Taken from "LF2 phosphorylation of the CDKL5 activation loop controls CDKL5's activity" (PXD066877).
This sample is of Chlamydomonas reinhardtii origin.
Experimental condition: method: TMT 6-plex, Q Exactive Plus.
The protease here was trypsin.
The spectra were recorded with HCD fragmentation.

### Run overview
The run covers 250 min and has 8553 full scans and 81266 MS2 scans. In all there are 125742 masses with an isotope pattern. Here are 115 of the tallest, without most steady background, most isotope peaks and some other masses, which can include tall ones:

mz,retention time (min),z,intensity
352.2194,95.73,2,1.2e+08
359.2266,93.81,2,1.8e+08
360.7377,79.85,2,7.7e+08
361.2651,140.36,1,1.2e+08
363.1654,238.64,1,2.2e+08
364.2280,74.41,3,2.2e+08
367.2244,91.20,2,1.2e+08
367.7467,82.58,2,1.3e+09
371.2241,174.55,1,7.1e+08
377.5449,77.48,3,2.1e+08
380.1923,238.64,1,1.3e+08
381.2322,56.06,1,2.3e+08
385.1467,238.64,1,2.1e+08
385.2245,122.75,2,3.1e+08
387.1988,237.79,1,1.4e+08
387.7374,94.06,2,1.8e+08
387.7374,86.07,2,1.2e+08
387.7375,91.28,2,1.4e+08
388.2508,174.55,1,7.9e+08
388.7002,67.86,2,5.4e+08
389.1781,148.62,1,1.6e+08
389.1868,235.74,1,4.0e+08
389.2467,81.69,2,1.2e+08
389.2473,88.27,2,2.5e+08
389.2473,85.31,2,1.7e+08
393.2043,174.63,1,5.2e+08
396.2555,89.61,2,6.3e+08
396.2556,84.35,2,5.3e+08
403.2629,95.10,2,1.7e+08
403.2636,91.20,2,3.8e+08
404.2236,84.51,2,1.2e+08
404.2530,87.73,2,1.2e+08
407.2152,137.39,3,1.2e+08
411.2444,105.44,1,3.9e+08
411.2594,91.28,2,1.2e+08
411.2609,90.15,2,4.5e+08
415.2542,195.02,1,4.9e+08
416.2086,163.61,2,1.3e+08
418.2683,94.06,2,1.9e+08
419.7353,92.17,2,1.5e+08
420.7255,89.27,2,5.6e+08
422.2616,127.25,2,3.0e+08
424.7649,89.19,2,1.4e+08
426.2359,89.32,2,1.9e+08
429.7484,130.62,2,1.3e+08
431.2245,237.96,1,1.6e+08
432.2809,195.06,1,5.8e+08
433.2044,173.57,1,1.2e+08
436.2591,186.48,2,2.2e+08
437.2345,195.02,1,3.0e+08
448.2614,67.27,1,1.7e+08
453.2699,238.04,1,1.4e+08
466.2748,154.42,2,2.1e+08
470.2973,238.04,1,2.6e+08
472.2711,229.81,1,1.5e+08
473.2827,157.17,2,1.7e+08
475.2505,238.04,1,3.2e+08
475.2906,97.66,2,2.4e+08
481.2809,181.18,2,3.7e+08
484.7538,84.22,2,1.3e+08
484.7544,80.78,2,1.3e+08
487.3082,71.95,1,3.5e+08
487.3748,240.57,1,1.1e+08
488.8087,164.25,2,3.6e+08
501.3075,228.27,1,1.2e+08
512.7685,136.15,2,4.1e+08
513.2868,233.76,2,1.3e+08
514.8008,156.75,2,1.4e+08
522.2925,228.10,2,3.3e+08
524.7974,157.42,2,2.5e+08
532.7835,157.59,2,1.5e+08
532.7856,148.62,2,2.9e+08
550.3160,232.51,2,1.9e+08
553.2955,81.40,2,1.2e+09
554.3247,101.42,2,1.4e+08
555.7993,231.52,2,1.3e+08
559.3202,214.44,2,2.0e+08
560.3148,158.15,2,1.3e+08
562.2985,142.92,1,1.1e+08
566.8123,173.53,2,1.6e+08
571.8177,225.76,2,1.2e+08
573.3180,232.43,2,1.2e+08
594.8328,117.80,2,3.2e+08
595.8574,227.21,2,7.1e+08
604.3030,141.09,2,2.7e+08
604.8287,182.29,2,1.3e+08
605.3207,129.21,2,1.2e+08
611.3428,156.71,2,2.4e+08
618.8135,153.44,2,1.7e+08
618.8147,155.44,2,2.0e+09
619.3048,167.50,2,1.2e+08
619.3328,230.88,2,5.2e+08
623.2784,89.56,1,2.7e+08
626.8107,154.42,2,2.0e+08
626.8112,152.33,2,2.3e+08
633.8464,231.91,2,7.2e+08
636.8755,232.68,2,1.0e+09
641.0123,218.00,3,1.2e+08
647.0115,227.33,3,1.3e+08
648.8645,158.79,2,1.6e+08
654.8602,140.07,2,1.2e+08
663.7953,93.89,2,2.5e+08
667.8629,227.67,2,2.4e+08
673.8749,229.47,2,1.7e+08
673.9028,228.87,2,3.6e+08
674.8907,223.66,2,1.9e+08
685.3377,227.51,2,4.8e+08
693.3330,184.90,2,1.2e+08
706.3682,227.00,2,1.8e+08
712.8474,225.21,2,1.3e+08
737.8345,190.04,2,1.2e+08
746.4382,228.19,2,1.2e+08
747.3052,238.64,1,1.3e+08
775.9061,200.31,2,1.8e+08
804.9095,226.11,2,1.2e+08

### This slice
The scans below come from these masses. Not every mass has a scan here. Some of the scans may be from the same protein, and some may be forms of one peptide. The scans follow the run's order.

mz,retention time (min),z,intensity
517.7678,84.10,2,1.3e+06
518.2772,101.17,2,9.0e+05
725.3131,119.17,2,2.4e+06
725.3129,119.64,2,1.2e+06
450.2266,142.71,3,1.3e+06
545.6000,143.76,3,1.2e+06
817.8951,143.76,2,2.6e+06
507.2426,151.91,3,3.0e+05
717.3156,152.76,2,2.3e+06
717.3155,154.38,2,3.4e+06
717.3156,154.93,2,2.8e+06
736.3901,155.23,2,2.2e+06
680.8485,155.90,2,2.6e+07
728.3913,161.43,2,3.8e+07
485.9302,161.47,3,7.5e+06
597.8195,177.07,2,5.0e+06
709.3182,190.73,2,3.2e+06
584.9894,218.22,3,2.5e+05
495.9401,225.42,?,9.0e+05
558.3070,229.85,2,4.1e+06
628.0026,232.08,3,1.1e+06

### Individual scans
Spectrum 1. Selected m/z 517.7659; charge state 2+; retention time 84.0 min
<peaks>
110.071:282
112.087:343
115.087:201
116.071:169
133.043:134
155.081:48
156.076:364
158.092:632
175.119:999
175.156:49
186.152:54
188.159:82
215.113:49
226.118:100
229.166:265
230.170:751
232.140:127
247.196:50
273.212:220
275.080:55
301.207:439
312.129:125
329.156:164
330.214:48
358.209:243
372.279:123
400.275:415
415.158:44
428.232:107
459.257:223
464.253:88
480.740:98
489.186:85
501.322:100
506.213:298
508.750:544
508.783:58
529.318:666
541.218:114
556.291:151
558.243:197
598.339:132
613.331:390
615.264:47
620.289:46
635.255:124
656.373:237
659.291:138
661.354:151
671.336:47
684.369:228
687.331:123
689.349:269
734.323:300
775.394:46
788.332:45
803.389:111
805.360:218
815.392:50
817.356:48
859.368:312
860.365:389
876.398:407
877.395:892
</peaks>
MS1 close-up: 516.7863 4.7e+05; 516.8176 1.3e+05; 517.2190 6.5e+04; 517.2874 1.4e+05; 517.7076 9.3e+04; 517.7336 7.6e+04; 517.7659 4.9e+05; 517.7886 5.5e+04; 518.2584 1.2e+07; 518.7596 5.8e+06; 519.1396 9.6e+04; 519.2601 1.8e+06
Proposed peptide: (+229.16)-AVEC(+57.02)NGR, 99%
Assigned peaks: Imm-R-NH3 (112.087); Imm-C(cam) (133.043); y1-NH3 (158.092); y1 (175.119); y2-NH3 (215.113); tag ion (230.170); y2 (232.140); a1 (273.212); b1 (301.207); y3-NH3 (329.156); a2 (372.279); b2 (400.275); y4-NH3 (489.186); a3 (501.322); y4 (506.213); b3 (529.318); y5 (635.255); a4 (661.354); b4-H2O (671.336); b4 (689.349); y6 (734.323); a5 (775.394); b5 (803.389)

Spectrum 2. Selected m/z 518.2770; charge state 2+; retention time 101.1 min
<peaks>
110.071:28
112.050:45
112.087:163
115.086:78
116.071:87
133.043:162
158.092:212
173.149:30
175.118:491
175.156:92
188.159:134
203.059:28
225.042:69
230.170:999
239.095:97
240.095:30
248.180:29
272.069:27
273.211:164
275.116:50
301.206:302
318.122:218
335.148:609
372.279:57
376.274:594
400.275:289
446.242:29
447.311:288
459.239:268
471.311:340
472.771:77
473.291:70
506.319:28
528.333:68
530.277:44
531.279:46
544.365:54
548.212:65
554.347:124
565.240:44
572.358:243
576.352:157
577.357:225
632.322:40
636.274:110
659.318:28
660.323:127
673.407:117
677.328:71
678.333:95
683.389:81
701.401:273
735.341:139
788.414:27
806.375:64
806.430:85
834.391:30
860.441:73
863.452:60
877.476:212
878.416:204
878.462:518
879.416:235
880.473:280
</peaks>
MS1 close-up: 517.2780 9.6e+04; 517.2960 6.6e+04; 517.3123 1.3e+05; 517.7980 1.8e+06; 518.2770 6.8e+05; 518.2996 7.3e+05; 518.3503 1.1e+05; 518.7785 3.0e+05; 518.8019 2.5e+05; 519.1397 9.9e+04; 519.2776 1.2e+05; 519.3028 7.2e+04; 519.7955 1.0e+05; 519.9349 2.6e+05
Proposed peptide: (+229.16)-AVATEC(+57.02)R, 99%
Assigned peaks: Imm-R-NH3 (112.087); Imm-C(cam) (133.043); y1-NH3 (158.092); y1 (175.118); tag ion (230.170); a1 (273.211); b1 (301.206); y2-NH3 (318.122); y2 (335.148); a2 (372.279); b2 (400.275); b3 (471.311); a4 (544.365); y4-NH3 (548.212); b4-H2O (554.347); y4 (565.240); b4 (572.358); y5 (636.274); a5 (673.407); b5-H2O (683.389); b5 (701.401); y6 (735.341)

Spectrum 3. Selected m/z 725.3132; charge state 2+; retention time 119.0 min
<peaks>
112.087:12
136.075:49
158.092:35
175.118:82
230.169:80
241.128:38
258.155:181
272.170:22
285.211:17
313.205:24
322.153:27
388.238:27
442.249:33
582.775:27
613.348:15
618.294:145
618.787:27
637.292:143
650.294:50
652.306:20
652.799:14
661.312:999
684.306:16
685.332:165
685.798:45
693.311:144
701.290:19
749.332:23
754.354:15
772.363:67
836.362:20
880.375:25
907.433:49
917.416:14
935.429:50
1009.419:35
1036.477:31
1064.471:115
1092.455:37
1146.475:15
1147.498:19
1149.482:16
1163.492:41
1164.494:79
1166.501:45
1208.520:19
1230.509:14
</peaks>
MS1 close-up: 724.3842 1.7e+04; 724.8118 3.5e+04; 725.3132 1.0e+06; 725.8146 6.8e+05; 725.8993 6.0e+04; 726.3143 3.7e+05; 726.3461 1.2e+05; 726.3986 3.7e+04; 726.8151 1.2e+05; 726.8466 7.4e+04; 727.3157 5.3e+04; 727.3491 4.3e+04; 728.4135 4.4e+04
Proposed peptide: (+229.16)-M(+15.99)EQDSYEM(+15.99)R, 90%
Assigned peaks: Imm-R-NH3 (112.087); Imm-Y (136.075); y1-NH3 (158.092); y1 (175.118); tag ion (230.169); y2-CH4SO (258.155); y2 (322.153); b2-CH4SO (442.249); y5-CH4SO (637.292); b4-CH4SO (685.332); prec-CH4SO++ (693.311); y5 (701.290); b4 (749.332); b5-CH4SO (772.363); b5 (836.362); y7-CH4SO (880.375); b6-CH4SO (935.429); y8-CH4SO (1009.419); b7-CH4SO (1064.471)

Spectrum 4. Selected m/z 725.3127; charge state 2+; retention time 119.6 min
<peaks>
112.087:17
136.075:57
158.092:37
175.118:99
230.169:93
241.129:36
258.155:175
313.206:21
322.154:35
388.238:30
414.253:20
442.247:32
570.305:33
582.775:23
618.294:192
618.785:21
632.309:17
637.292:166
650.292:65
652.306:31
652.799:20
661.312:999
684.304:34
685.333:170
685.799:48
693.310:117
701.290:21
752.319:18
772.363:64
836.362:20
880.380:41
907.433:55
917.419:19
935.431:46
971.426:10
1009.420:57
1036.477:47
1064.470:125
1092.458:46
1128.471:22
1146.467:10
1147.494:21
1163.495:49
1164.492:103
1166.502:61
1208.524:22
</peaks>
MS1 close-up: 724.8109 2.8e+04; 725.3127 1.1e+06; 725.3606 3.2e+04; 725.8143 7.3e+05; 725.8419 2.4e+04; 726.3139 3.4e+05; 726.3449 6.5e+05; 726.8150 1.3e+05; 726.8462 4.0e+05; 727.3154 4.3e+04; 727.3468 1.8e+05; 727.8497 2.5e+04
Same precursor as scan 3. Shared peaks include that scan's b5, y1, y2 and y5.
Proposed peptide: (+229.16)-M(+15.99)EQDSYEM(+15.99)R, 90%
Assigned peaks: Imm-R-NH3 (112.087); Imm-Y (136.075); y1-NH3 (158.092); y1 (175.118); tag ion (230.169); y2-CH4SO (258.155); y2 (322.154); b2-CH4SO (442.247); b3-CH4SO (570.305); y5-CH4SO (637.292); b4-CH4SO (685.333); prec-CH4SO++ (693.310); y5 (701.290); y6-CH4SO (752.319); b5-CH4SO (772.363); b5 (836.362); y7-CH4SO (880.380); b6-CH4SO (935.431); y8-CH4SO (1009.420); b7-CH4SO (1064.470); b7 (1128.471)

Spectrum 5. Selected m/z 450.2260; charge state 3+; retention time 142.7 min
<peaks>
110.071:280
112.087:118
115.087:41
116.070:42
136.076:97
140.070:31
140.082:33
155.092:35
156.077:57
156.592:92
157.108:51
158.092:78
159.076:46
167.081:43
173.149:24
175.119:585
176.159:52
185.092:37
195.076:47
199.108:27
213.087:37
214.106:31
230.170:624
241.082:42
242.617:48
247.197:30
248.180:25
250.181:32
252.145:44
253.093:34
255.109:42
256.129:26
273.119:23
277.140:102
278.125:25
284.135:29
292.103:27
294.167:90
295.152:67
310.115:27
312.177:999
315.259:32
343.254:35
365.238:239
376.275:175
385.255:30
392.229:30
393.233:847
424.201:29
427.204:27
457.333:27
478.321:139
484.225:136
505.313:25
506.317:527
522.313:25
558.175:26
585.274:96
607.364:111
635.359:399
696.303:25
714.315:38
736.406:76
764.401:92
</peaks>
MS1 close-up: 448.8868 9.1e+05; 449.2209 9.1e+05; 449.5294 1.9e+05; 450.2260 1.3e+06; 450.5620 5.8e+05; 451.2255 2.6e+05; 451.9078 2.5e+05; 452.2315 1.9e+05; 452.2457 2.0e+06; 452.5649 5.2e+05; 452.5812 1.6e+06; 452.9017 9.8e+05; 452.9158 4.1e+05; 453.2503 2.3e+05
Proposed peptide: (+229.16)-YLEETGDHR, 99%
Assigned peaks: Imm-H (110.071); Imm-R-NH3 (112.087); Imm-Y (136.076); y2++ (156.592); y1-H2O (157.108); y1-NH3 (158.092); internal TG (159.076); y1 (175.119); y3++ (214.106); tag ion (230.170); y4++ (242.617); internal DH (253.093); y5-H2O++ (284.135); y2-H2O (294.167); y2-NH3 (295.152); internal GDH (310.115); y2 (312.177); a1 (365.238); b1 (393.233); y3 (427.204); a2 (478.321); y4 (484.225); b2 (506.317); y5 (585.274); a3 (607.364); b3 (635.359); y6-H2O (696.303); y6 (714.315); a4 (736.406); b4 (764.401)

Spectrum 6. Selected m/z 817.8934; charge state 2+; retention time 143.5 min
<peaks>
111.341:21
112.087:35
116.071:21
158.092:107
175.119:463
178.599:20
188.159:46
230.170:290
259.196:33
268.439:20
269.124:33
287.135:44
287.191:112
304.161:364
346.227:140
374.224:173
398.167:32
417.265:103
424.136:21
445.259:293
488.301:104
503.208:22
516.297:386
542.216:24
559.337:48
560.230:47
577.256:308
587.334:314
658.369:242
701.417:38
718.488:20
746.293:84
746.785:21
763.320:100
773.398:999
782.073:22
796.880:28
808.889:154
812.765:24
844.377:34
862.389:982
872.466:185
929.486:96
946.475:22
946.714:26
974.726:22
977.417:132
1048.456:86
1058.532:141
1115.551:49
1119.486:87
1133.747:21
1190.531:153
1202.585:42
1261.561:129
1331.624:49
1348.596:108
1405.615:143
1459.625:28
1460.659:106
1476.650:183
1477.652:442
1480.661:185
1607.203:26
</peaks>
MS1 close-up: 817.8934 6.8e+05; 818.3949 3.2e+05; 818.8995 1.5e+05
Proposed peptide: (+229.16)-GSAAAADVGEGSEER, 99%
Assigned peaks: Imm-R-NH3 (112.087); y1-NH3 (158.092); y1 (175.119); tag ion (230.170); a1 (259.196); y2-NH3 (287.135); b1 (287.191); y2 (304.161); a2 (346.227); b2 (374.224); a3 (417.265); b3 (445.259); a4 (488.301); y4-NH3 (503.208); b4 (516.297); a5 (559.337); y5-NH3 (560.230); y5 (577.256); b5 (587.334); b6 (658.369); y7-NH3 (746.293); y7 (763.320); b7 (773.398); prec-H2O++ (808.889); y8-H2O (844.377); y8 (862.389); b8 (872.466); b9 (929.486); y9 (977.417); y10 (1048.456); b10 (1058.532); b11 (1115.551); y11 (1119.486); y12 (1190.531); b12 (1202.585); y13 (1261.561); b13 (1331.624); y14 (1348.596); b14 (1460.659)

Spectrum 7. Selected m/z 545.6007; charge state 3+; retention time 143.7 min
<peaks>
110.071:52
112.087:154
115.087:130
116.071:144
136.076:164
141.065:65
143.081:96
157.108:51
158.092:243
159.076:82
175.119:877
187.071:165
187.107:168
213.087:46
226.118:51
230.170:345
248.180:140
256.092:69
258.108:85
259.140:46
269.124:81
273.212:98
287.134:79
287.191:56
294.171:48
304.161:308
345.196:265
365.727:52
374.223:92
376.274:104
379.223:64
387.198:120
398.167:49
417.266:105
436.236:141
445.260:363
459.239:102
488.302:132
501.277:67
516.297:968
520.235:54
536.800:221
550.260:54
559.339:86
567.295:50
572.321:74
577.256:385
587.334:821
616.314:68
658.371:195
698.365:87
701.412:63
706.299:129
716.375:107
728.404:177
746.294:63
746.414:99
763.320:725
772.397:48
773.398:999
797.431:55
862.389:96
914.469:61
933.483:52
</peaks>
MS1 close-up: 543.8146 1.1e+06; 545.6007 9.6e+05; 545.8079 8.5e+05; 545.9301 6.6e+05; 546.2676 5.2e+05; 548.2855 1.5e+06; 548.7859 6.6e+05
Same neutral mass as scan 6, at another charge and at about the same time. Shared peaks include scan 6's b5, b6, b7, y1, y2, y5, y7 and y8.
Proposed peptide: (+229.16)-GSAAAADVGEGSEER, 99%
Assigned peaks: Imm-R-NH3 (112.087); internal AA-CO (115.087); internal SA-H2O (141.065); internal AA (143.081); y1-H2O (157.108); y1-NH3 (158.092); internal SA (159.076); y1 (175.119); internal AD (187.071); tag ion (230.170); internal AAD (258.108); y2-NH3 (287.134); b1 (287.191); y2 (304.161); b2 (374.223); a3 (417.266); b3 (445.260); a4 (488.302); b4 (516.297); y4 (520.235); a5 (559.339); y5 (577.256); b5 (587.334); b6 (658.371); y6 (706.299); y7-NH3 (746.294); y7 (763.320); b7 (773.398); y8 (862.389)

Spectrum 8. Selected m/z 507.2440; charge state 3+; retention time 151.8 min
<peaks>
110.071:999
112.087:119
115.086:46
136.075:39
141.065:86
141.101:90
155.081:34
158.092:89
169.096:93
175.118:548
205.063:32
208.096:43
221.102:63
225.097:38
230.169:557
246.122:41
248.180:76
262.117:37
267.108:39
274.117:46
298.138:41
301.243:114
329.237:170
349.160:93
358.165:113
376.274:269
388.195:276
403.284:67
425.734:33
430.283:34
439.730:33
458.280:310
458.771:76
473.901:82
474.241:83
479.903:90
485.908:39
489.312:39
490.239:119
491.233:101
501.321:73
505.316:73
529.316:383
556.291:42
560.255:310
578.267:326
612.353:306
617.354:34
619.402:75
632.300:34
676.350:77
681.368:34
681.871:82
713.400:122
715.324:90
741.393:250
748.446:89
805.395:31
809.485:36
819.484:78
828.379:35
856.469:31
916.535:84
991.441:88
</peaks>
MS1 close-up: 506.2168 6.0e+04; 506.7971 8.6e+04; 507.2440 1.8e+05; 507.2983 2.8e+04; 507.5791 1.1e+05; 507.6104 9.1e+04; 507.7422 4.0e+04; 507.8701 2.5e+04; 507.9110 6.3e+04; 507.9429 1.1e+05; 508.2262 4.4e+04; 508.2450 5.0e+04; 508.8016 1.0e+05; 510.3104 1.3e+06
Proposed peptide: (+229.16)-VEAM(+15.99)EHSW(+15.99)NR, 75%
Assigned peaks: Imm-H (110.071); Imm-R-NH3 (112.087); y1-NH3 (158.092); y1 (175.118); internal HS (225.097); tag ion (230.169); y3++ (246.122); internal EH (267.108); a1 (301.243); b1 (329.237); y5-H2O++ (349.160); y5++ (358.165); a2 (430.283); b2 (458.280); prec-CH4SO+++ (485.908); y3 (491.233); a3 (501.321); b3 (529.316); y4-H2O (560.255); y4 (578.267); b4-CH4SO (612.353); b4 (676.350); y5 (715.324); b5-CH4SO (741.393); b5 (805.395)

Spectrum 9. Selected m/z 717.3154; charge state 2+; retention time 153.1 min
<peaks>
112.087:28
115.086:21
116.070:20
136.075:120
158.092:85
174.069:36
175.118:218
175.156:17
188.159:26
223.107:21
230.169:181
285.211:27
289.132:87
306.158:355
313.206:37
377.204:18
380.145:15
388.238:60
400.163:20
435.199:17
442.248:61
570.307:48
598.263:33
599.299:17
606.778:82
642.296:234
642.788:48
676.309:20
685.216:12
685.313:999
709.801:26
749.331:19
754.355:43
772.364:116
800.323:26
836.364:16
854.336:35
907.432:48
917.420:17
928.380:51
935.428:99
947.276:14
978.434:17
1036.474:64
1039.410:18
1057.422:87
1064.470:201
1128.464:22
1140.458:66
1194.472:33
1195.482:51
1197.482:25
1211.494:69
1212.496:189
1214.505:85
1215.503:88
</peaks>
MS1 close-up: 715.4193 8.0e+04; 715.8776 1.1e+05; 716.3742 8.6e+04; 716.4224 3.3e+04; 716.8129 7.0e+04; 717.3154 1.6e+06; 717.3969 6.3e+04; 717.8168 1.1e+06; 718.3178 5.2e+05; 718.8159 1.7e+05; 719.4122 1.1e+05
Relative to scan 4, the neutral mass is about 15.99 Da lighter. The peaks in common include that scan's b5, b7 and y1. Moved by the same mass: scan 4's y2 to 306.158.
Proposed peptide: (+229.16)-M(+15.99)EQDSYEMR, 99%
Assigned peaks: Imm-R-NH3 (112.087); Imm-Y (136.075); y1-NH3 (158.092); y1 (175.118); tag ion (230.169); y2-NH3 (289.132); y2 (306.158); b1 (377.204); internal SYE (380.145); y3 (435.199); b2-CH4SO (442.248); b3-CH4SO (570.307); y4 (598.263); prec-CH4SO++ (685.313); b4 (749.331); b5-CH4SO (772.364); y6 (800.323); b5 (836.364); y7 (928.380); b6-CH4SO (935.428); y8-H2O (1039.410); y8 (1057.422); b7-CH4SO (1064.470); b7 (1128.464)

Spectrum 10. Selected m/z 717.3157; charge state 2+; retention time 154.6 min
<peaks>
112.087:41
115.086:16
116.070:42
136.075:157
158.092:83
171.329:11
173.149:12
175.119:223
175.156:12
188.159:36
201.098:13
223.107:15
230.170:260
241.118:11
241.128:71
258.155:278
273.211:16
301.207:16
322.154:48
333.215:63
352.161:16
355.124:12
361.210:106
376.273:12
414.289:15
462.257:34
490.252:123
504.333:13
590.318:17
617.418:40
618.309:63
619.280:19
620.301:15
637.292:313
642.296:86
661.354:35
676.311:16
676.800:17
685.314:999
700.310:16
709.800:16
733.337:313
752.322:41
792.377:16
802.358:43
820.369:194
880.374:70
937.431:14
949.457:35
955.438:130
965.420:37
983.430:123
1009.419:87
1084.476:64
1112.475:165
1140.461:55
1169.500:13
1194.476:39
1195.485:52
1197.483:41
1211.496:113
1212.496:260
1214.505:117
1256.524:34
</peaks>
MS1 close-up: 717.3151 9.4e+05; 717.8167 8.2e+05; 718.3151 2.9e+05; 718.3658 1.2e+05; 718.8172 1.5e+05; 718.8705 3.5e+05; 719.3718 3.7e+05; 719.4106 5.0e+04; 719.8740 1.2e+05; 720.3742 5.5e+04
Compared with scan 4, the neutral mass is about 15.99 Da lighter. Recurring here: scan 4's y1 and y2. Shifted by that mass: scan 4's b5 to 820.369, b7 to 1112.475.
Proposed peptide: (+229.16)-MEQDSYEM(+15.99)R, 99%
Assigned peaks: Imm-R-NH3 (112.087); Imm-Y (136.075); y1-NH3 (158.092); y1 (175.119); tag ion (230.170); y2-CH4SO (258.155); y2 (322.154); a1 (333.215); b1 (361.210); a2 (462.257); b2 (490.252); a3 (590.318); b3 (618.309); y5-CH4SO (637.292); prec-CH4SO++ (685.314); b4 (733.337); y6-CH4SO (752.322); a5 (792.377); b5-H2O (802.358); b5 (820.369); y7-CH4SO (880.374); a6 (955.438); b6-H2O (965.420); b6 (983.430); y8-CH4SO (1009.419); a7 (1084.476); b7 (1112.475)

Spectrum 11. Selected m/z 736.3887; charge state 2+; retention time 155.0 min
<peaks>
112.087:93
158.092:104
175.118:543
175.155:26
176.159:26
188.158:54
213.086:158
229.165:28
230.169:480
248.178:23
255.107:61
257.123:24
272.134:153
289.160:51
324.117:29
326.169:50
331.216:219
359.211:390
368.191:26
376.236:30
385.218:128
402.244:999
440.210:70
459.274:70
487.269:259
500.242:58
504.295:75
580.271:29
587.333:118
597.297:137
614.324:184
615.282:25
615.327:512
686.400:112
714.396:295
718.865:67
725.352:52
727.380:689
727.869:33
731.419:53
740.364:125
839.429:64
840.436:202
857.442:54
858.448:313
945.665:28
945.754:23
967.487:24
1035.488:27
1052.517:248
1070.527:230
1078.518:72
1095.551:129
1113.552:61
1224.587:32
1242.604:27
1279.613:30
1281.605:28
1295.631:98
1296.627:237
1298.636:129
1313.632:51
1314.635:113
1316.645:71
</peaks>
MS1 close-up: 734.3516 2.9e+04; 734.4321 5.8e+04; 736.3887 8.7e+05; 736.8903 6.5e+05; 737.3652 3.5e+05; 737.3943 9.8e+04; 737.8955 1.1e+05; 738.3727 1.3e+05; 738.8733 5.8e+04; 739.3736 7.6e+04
Proposed peptide: no confident match

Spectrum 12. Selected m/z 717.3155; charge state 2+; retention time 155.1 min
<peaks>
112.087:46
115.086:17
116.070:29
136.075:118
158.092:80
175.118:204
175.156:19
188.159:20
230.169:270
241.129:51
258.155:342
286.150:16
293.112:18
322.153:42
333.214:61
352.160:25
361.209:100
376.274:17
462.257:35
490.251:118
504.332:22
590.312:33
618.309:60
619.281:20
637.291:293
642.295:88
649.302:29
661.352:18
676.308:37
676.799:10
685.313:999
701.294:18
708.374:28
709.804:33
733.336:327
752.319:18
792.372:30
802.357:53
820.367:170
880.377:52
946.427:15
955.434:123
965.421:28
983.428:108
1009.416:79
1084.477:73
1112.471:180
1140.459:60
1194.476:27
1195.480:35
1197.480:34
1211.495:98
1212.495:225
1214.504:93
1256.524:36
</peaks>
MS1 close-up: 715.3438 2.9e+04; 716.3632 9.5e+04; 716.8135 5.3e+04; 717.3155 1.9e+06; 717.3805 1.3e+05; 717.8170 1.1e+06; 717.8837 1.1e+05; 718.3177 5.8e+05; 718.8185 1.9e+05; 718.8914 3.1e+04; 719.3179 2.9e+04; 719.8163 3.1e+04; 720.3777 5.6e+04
The same precursor as scan 10. Shared peaks include scan 10's b2, b3, b4, b5, b6, b7, y1 and y2.
Proposed peptide: (+229.16)-MEQDSYEM(+15.99)R, 99%
Assigned peaks: Imm-R-NH3 (112.087); Imm-Y (136.075); y1-NH3 (158.092); y1 (175.118); tag ion (230.169); y2-CH4SO (258.155); y2 (322.153); a1 (333.214); b1 (361.209); a2 (462.257); b2 (490.251); a3 (590.312); b3 (618.309); y5-CH4SO (637.291); prec-CH4SO++ (685.313); y5 (701.294); b4 (733.336); y6-CH4SO (752.319); a5 (792.372); b5-H2O (802.357); b5 (820.367); y7-CH4SO (880.377); a6 (955.434); b6-H2O (965.421); b6 (983.428); y8-CH4SO (1009.416); a7 (1084.477); b7 (1112.471)

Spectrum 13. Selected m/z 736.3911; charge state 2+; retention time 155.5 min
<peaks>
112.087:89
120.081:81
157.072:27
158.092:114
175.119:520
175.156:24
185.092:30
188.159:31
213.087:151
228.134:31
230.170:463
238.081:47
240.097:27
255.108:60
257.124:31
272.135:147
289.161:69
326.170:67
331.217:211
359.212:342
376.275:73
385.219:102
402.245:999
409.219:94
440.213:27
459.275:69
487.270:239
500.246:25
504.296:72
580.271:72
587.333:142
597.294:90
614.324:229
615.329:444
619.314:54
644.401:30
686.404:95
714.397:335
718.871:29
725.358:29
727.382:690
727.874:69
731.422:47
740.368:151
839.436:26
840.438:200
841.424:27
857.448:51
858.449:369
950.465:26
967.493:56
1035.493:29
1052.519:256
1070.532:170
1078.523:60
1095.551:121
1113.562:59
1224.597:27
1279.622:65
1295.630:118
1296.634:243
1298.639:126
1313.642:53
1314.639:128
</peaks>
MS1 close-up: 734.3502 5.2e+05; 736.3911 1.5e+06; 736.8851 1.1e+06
Proposed peptide: no confident match

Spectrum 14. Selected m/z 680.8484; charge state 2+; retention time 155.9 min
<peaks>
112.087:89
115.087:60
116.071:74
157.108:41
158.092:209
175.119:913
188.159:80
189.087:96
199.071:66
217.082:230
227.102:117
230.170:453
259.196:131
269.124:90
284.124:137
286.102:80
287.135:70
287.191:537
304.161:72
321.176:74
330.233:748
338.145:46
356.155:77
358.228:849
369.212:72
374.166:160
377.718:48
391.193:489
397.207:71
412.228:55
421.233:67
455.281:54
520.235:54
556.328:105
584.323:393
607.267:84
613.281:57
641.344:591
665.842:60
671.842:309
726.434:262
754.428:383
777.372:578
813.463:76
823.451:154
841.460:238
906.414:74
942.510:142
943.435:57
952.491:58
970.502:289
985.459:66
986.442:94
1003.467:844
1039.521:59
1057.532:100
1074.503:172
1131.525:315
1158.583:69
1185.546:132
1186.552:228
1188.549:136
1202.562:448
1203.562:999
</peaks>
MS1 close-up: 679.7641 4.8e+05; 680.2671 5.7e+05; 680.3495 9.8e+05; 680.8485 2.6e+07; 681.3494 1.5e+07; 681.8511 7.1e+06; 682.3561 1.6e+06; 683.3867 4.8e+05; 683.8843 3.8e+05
Proposed peptide: (+229.16)-GAPEGLSESER, 99%
Assigned peaks: Imm-R-NH3 (112.087); y1-H2O (157.108); y1-NH3 (158.092); y1 (175.119); internal SE-CO (189.087); internal SE-H2O (199.071); internal SE (217.082); internal PE (227.102); tag ion (230.170); a1 (259.196); internal PEG (284.124); y2-NH3 (287.135); b1 (287.191); y2 (304.161); a2 (330.233); b2 (358.228); y3-NH3 (374.166); y3 (391.193); internal PEGL (397.207); b3 (455.281); y4 (520.235); a4 (556.328); b4 (584.323); y5 (607.267); internal PEGLSE (613.281); b5 (641.344); prec-H2O++ (671.842); a6 (726.434); b6 (754.428); y7 (777.372); a7 (813.463); b7-H2O (823.451); b7 (841.460); y8 (906.414); a8 (942.510); b8-H2O (952.491); b8 (970.502); y9-H2O (985.459); y9-NH3 (986.442); y9 (1003.467); b9-H2O (1039.521); b9 (1057.532); y10 (1074.503)

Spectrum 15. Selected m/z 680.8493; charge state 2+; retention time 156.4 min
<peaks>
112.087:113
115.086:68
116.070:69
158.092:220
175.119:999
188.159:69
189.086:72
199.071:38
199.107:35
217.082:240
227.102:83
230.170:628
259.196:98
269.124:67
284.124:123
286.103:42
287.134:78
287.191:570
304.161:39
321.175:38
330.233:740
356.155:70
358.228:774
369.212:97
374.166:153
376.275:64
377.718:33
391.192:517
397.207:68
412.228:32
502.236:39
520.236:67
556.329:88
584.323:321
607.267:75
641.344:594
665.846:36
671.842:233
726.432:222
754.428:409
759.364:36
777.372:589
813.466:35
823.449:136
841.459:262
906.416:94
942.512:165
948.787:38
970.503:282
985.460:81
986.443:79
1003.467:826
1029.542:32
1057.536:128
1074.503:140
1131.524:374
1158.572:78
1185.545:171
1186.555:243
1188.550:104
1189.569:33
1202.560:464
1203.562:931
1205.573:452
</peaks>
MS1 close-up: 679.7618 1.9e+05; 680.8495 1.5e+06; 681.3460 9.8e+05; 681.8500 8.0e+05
Same precursor as scan 14. The peaks in common include that scan's y2, y3, y4, y5, y7, y8, y9 and y10.
Proposed peptide: (+229.16)-GAPEGLSESER, 99%
Assigned peaks: Imm-R-NH3 (112.087); y1-NH3 (158.092); y1 (175.119); internal SE-CO (189.086); internal SE-H2O (199.071); internal PE-CO (199.107); internal SE (217.082); internal PE (227.102); tag ion (230.170); a1 (259.196); internal PEG (284.124); y2-NH3 (287.134); b1 (287.191); y2 (304.161); a2 (330.233); b2 (358.228); y3-NH3 (374.166); y3 (391.192); internal PEGL (397.207); y9++ (502.236); y4 (520.236); a4 (556.329); b4 (584.323); y5 (607.267); b5 (641.344); prec-H2O++ (671.842); a6 (726.432); b6 (754.428); y7-H2O (759.364); y7 (777.372); a7 (813.466); b7-H2O (823.449); b7 (841.459); y8 (906.416); a8 (942.512); b8 (970.503); y9-H2O (985.460); y9-NH3 (986.443); y9 (1003.467); a9 (1029.542); b9 (1057.536); y10 (1074.503)

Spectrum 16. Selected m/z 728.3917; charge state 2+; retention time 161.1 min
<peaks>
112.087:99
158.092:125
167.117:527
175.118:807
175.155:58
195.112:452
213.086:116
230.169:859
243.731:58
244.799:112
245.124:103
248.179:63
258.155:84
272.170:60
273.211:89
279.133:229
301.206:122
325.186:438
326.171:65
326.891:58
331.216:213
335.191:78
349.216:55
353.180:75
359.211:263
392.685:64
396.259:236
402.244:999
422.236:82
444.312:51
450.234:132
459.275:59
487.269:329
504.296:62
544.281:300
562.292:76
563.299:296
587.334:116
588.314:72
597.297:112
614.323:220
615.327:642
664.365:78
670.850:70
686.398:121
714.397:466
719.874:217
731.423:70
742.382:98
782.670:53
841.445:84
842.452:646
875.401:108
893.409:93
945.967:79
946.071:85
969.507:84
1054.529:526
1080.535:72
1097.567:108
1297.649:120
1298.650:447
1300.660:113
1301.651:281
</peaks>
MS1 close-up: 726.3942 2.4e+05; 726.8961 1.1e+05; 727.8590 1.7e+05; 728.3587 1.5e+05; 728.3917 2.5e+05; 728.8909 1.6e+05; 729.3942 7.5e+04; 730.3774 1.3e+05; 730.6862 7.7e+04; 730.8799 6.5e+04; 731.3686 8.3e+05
Proposed peptide: (+229.16)-EQQVQPDLNR, 99%
Assigned peaks: Imm-R-NH3 (112.087); y1-NH3 (158.092); y1 (175.118); internal PD (213.086); tag ion (230.169); internal VQP (325.186); internal PDL (326.171); a1 (331.216); b1 (359.211); y3 (402.244); a2 (459.275); b2 (487.269); a3 (587.334); y5-NH3 (597.297); y5 (614.323); b3 (615.327); a4 (686.398); b4 (714.397); prec-NH3++ (719.874); y6 (742.382); y7 (841.445); b5 (842.452); y8 (969.507); b7 (1054.529); y9-NH3 (1080.535); y9 (1097.567)

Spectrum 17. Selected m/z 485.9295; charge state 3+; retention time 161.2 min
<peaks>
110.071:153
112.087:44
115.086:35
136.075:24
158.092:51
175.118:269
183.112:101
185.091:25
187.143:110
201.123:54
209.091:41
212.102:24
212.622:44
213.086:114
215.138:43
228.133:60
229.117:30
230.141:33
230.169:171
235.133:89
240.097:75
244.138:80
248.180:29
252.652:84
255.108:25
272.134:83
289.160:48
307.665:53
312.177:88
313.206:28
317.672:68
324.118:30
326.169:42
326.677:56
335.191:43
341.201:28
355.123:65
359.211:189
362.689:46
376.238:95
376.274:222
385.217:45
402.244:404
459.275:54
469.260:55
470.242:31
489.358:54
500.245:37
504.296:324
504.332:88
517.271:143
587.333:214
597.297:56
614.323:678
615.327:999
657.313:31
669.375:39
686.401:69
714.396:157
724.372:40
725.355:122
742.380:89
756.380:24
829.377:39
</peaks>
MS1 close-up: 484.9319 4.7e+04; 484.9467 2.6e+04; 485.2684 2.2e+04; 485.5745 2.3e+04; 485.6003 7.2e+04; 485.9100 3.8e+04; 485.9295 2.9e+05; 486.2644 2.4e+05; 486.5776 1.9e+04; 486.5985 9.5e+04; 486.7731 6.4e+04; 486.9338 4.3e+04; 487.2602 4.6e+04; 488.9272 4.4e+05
The same neutral mass as scan 16, in a different charge state and at about the same time. Recurring here: that scan's b1, b3, b4, y1, y3, y5 and y6.
Proposed peptide: (+229.16)-EQQVQPDLNR, 99%
Assigned peaks: Imm-R-NH3 (112.087); y1-NH3 (158.092); y1 (175.118); internal PD-CO (185.091); internal DL-CO (201.123); internal PD (213.086); internal QV (228.133); internal DL (229.117); tag ion (230.169); y2-NH3 (272.134); y2 (289.160); y5++ (307.665); internal PDL (326.169); b1 (359.211); y6-H2O++ (362.689); y3-NH3 (385.217); y3 (402.244); a2 (459.275); b2-H2O (469.260); b2-NH3 (470.242); y4-NH3 (500.245); y4 (517.271); a3 (587.333); y5-NH3 (597.297); y5 (614.323); b3 (615.327); a4 (686.401); b4 (714.396); y6-H2O (724.372); y6-NH3 (725.355); y6 (742.380)

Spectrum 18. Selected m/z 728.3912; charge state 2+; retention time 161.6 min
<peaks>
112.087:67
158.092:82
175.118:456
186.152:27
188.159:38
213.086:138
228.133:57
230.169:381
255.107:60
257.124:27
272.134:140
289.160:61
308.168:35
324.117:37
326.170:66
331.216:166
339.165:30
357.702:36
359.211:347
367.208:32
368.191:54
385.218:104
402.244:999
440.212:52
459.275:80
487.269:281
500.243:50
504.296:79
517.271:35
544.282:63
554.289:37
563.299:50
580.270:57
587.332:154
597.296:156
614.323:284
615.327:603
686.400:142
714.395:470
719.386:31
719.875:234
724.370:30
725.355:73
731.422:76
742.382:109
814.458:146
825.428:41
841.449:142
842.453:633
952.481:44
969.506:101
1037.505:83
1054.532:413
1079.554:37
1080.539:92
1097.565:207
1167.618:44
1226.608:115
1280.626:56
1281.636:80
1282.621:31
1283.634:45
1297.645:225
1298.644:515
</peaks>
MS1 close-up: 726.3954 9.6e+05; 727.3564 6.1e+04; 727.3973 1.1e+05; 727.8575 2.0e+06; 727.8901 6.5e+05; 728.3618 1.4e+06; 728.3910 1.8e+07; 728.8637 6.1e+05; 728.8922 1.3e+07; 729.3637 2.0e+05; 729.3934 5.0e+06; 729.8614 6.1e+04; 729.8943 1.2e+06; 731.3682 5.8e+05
Same precursor as scan 16. The peaks in common include that scan's b7, y1, y3, y5, y6, y7, y8 and y9.
Proposed peptide: (+229.16)-EQQVQPDLNR, 99%
Assigned peaks: Imm-R-NH3 (112.087); y1-NH3 (158.092); y1 (175.118); internal PD (213.086); internal QV (228.133); tag ion (230.169); internal QQ (257.124); y2-NH3 (272.134); y2 (289.160); internal PDL (326.170); a1 (331.216); b1 (359.211); y3-NH3 (385.218); y3 (402.244); internal VQPD (440.212); a2 (459.275); b2 (487.269); y4-NH3 (500.243); y4 (517.271); a3 (587.332); y5-NH3 (597.296); y5 (614.323); b3 (615.327); a4 (686.400); b4 (714.395); prec-H2O++ (719.386); prec-NH3++ (719.875); y6-H2O (724.370); y6-NH3 (725.355); y6 (742.382); a5 (814.458); b5-NH3 (825.428); y7 (841.449); b5 (842.453); y8-NH3 (952.481); y8 (969.506); b7-NH3 (1037.505); b7 (1054.532); y9-H2O (1079.554); y9-NH3 (1080.539); y9 (1097.565); b8 (1167.618)

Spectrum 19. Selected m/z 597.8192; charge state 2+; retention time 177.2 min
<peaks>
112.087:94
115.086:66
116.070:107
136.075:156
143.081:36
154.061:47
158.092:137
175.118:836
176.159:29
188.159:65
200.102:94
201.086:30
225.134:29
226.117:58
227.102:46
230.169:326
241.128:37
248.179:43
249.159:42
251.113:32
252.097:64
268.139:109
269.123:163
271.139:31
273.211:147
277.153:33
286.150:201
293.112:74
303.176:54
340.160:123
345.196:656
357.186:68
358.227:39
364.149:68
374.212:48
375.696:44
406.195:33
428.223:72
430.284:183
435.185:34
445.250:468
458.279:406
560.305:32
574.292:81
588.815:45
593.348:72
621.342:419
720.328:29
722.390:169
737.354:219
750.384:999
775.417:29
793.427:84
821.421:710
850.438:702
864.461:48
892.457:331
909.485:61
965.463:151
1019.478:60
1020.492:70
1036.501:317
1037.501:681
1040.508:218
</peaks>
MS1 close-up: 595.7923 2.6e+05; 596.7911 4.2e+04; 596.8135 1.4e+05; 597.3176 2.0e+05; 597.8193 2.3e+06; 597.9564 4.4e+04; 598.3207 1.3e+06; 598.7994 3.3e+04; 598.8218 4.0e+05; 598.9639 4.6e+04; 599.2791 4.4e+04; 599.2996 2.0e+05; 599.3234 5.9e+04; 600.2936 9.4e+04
Proposed peptide: (+229.16)-DIYEAAQR, 99%
Assigned peaks: Imm-R-NH3 (112.087); internal AA-CO (115.086); Imm-Y (136.075); internal AA (143.081); y1-NH3 (158.092); y1 (175.118); internal AQ (200.102); internal EA (201.086); tag ion (230.169); internal IY-CO (249.159); internal AAQ (271.139); internal IY (277.153); y2-NH3 (286.150); internal YE (293.112); y2 (303.176); b1 (345.196); y3-NH3 (357.186); internal YEA (364.149); y3 (374.212); internal IYE (406.195); y4-NH3 (428.223); a2 (430.284); internal YEAA (435.185); y4 (445.250); b2 (458.279); y5 (574.292); prec-H2O++ (588.815); a3 (593.348); b3 (621.342); y6-NH3 (720.328); a4 (722.390); y6 (737.354); b4 (750.384); a5 (793.427); b5 (821.421); y7 (850.438); a6 (864.461); b6 (892.457)

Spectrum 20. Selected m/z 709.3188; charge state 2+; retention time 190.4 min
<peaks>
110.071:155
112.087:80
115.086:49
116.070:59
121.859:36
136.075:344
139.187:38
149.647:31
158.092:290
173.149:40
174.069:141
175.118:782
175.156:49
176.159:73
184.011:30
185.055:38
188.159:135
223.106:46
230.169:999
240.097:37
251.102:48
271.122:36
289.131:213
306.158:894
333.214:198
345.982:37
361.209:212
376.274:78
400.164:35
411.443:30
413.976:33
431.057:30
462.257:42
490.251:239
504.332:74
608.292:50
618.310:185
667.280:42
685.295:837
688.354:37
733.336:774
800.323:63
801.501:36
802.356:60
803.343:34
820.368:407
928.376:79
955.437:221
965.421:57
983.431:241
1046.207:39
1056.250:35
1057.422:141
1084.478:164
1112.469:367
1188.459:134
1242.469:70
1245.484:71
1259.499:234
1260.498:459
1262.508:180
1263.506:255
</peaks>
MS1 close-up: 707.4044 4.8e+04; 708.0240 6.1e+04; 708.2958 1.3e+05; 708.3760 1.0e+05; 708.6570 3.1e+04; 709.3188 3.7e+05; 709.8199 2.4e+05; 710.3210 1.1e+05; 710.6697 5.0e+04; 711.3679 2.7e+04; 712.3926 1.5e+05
Against scan 9, this peptide measures about 15.99 Da lighter. Recurring here: that scan's y1, y2, y6, y7 and y8. Shifted by that mass: that scan's b1 to 361.209, b4 to 733.336, b5 to 820.368, b7 to 1112.469.
Proposed peptide: (+229.16)-MEQDSYEMR, 99%
Assigned peaks: Imm-R-NH3 (112.087); Imm-Y (136.075); y1-NH3 (158.092); y1 (175.118); internal SY-CO (223.106); tag ion (230.169); internal SY (251.102); y2-NH3 (289.131); y2 (306.158); a1 (333.214); b1 (361.209); a2 (462.257); b2 (490.251); b3 (618.310); y5-H2O (667.280); y5 (685.295); b4 (733.336); y6 (800.323); b5-H2O (802.356); b5-NH3 (803.343); b5 (820.368); y7 (928.376); a6 (955.437); b6-H2O (965.421); b6 (983.431); y8 (1057.422); a7 (1084.478); b7 (1112.469)

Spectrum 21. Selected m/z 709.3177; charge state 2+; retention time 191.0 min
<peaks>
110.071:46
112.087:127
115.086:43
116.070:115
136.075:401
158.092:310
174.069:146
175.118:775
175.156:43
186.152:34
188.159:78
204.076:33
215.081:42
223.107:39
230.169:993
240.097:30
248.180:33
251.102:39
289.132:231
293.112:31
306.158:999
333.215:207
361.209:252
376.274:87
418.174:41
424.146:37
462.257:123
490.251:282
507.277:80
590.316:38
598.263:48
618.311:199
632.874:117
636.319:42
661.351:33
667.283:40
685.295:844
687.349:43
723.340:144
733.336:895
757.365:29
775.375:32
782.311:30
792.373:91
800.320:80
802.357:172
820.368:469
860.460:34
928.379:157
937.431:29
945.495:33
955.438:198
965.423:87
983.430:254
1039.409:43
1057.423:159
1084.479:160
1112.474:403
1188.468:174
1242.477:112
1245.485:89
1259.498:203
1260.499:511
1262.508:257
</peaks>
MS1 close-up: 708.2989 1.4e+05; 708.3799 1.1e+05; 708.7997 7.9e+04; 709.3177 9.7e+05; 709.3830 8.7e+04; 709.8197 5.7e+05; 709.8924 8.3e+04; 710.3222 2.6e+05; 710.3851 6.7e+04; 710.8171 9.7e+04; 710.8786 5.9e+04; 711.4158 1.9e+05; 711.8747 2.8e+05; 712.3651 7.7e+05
The same precursor as scan 20. Shared peaks include scan 20's b6, b7, y1, y2, y5, y6, y7 and y8.
Proposed peptide: (+229.16)-MEQDSYEMR, 99%
Assigned peaks: Imm-R-NH3 (112.087); Imm-Y (136.075); y1-NH3 (158.092); y1 (175.118); internal SY-CO (223.107); tag ion (230.169); internal SY (251.102); y2-NH3 (289.132); internal YE (293.112); y2 (306.158); a1 (333.215); b1 (361.209); y3-NH3 (418.174); a2 (462.257); b2 (490.251); a3 (590.316); y4 (598.263); b3 (618.311); y5-H2O (667.283); y5 (685.295); b4 (733.336); y6-H2O (782.311); a5 (792.373); y6 (800.320); b5-H2O (802.357); b5 (820.368); y7 (928.379); a6 (955.438); b6-H2O (965.423); b6 (983.430); y8-H2O (1039.409); y8 (1057.423); a7 (1084.479); b7 (1112.474)

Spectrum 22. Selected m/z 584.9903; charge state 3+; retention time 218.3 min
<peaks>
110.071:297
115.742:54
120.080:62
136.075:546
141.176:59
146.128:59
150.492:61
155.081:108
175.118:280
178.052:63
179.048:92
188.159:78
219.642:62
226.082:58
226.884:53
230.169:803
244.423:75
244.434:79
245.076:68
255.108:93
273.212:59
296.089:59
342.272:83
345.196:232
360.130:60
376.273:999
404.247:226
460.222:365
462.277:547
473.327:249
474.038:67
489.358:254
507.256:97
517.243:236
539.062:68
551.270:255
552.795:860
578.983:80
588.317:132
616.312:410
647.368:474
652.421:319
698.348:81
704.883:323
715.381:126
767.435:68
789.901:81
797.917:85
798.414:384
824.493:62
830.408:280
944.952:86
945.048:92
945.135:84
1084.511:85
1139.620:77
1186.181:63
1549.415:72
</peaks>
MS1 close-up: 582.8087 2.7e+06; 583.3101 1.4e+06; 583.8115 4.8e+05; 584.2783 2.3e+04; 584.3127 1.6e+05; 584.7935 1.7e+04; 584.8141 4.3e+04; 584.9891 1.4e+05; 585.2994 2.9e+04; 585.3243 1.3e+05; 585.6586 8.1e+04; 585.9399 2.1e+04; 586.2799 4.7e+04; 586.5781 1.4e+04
Proposed peptide: (+229.16)-DDGVVDRDYIK(+229.16), 99%
Assigned peaks: Imm-Y (136.075); tag ion (230.169); b1 (345.196); y1 (376.273); b2 (460.222); y5++ (462.277); y2 (489.358); b3 (517.243); b8++ (551.270); prec-H2O+++ (578.983); a4 (588.317); b4 (616.312); y9++ (647.368); y3 (652.421); y10++ (704.883); b5 (715.381); b6 (830.408); b8-NH3 (1084.511)

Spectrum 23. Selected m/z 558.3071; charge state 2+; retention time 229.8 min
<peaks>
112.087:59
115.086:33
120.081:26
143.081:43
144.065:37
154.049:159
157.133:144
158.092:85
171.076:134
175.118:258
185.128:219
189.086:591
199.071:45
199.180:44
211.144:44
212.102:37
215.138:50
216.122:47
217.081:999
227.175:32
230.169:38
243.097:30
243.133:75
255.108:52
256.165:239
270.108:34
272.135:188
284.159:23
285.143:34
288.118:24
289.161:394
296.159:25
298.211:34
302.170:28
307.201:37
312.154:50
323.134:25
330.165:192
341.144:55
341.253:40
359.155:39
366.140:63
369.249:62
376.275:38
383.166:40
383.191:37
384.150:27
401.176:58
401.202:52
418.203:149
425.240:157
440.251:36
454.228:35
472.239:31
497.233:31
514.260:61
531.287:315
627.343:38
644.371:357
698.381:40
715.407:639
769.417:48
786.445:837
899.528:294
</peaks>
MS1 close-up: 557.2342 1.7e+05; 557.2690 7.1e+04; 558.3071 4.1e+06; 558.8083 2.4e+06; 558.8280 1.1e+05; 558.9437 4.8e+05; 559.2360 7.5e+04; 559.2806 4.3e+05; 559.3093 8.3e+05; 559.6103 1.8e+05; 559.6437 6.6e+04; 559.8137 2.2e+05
Proposed peptide: SEIAALLENR, 99%
Assigned peaks: Imm-R-NH3 (112.087); internal AA-CO (115.086); internal AA (143.081); internal IA-CO (157.133); y1-NH3 (158.092); y1 (175.118); internal IA (185.128); a2 (189.086); b2-H2O (199.071); internal LL-CO (199.180); internal EI-CO (215.138); b2 (217.081); internal LL (227.175); internal EI (243.133); internal IAA (256.165); y2-NH3 (272.135); y2 (289.161); internal ALL (298.211); a3 (302.170); b3-H2O (312.154); b3 (330.165); internal IAAL (369.249); b4-H2O (383.191); y3-NH3 (401.176); b4 (401.202); y3 (418.203); b5-H2O (454.228); b5 (472.239); y4-NH3 (514.260); y4 (531.287); y5-NH3 (627.343); y5 (644.371); y6-NH3 (698.381); y6 (715.407); y7-NH3 (769.417); y7 (786.445); y8 (899.528)

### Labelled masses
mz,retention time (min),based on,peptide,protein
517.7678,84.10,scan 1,(+229.16)-AVEC(+57.02)NGR,Uncharacterized protein (A8J7T3)
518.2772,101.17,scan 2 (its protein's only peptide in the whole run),(+229.16)-AVATEC(+57.02)R,KATNAL2 (rests on one peptide)
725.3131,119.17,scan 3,(+229.16)-M(+15.99)EQDSYEM(+15.99)R,Uncharacterized protein (A8IPZ5)
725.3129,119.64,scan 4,(+229.16)-M(+15.99)EQDSYEM(+15.99)R,Uncharacterized protein (A8IPZ5)
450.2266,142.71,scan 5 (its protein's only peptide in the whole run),(+229.16)-YLEETGDHR,60S acidic ribosomal protein P0 (A8J5Z0) (rests on one peptide)
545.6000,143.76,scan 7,(+229.16)-GSAAAADVGEGSEER,Uncharacterized protein (A8IPZ5)
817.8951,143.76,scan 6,(+229.16)-GSAAAADVGEGSEER,Uncharacterized protein (A8IPZ5)
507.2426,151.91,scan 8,(+229.16)-VEAM(+15.99)EHSW(+15.99)NR (uncertain),"Uncharacterized protein (A8IPZ5), if the peptide is right"
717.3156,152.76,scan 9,(+229.16)-M(+15.99)EQDSYEMR,Uncharacterized protein (A8IPZ5)
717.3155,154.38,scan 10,(+229.16)-MEQDSYEM(+15.99)R,Uncharacterized protein (A8IPZ5)
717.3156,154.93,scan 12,(+229.16)-MEQDSYEM(+15.99)R,Uncharacterized protein (A8IPZ5)
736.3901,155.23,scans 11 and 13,unknown,-
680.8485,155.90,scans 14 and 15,(+229.16)-GAPEGLSESER,Uncharacterized protein (A8IPZ5)
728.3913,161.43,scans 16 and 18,(+229.16)-EQQVQPDLNR,Uncharacterized protein (A8IPZ5)
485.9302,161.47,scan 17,(+229.16)-EQQVQPDLNR,Uncharacterized protein (A8IPZ5)
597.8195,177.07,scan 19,(+229.16)-DIYEAAQR,Uncharacterized protein (A8J7T3)
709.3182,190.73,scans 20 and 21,(+229.16)-MEQDSYEMR,Uncharacterized protein (A8IPZ5)
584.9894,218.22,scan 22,(+229.16)-DDGVVDRDYIK(+229.16),Uncharacterized protein (A8IPZ5)
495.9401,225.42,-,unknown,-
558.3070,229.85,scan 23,SEIAALLENR,Uncharacterized protein (A8IPZ5)
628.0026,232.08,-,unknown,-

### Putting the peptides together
- Scans 1 and 19: 2 peptides of Uncharacterized protein (CHLRE_09g407250v5, A8J7T3). These scans cover residues 11-18 and 71-77 of its 149 residues.
- Scans 3, 4, 6, 7, 9, 10, 12, 14, 15, 16, 17, 18, 20, 21, 22 and 23: 6 peptides of Uncharacterized protein (CHLRE_17g703850v5, A8IPZ5). These scans cover residues 317-325, 385-394, 401-415, 632-642, 684-693 and 720-730 of its 749 residues. Scan 8 may belong here too.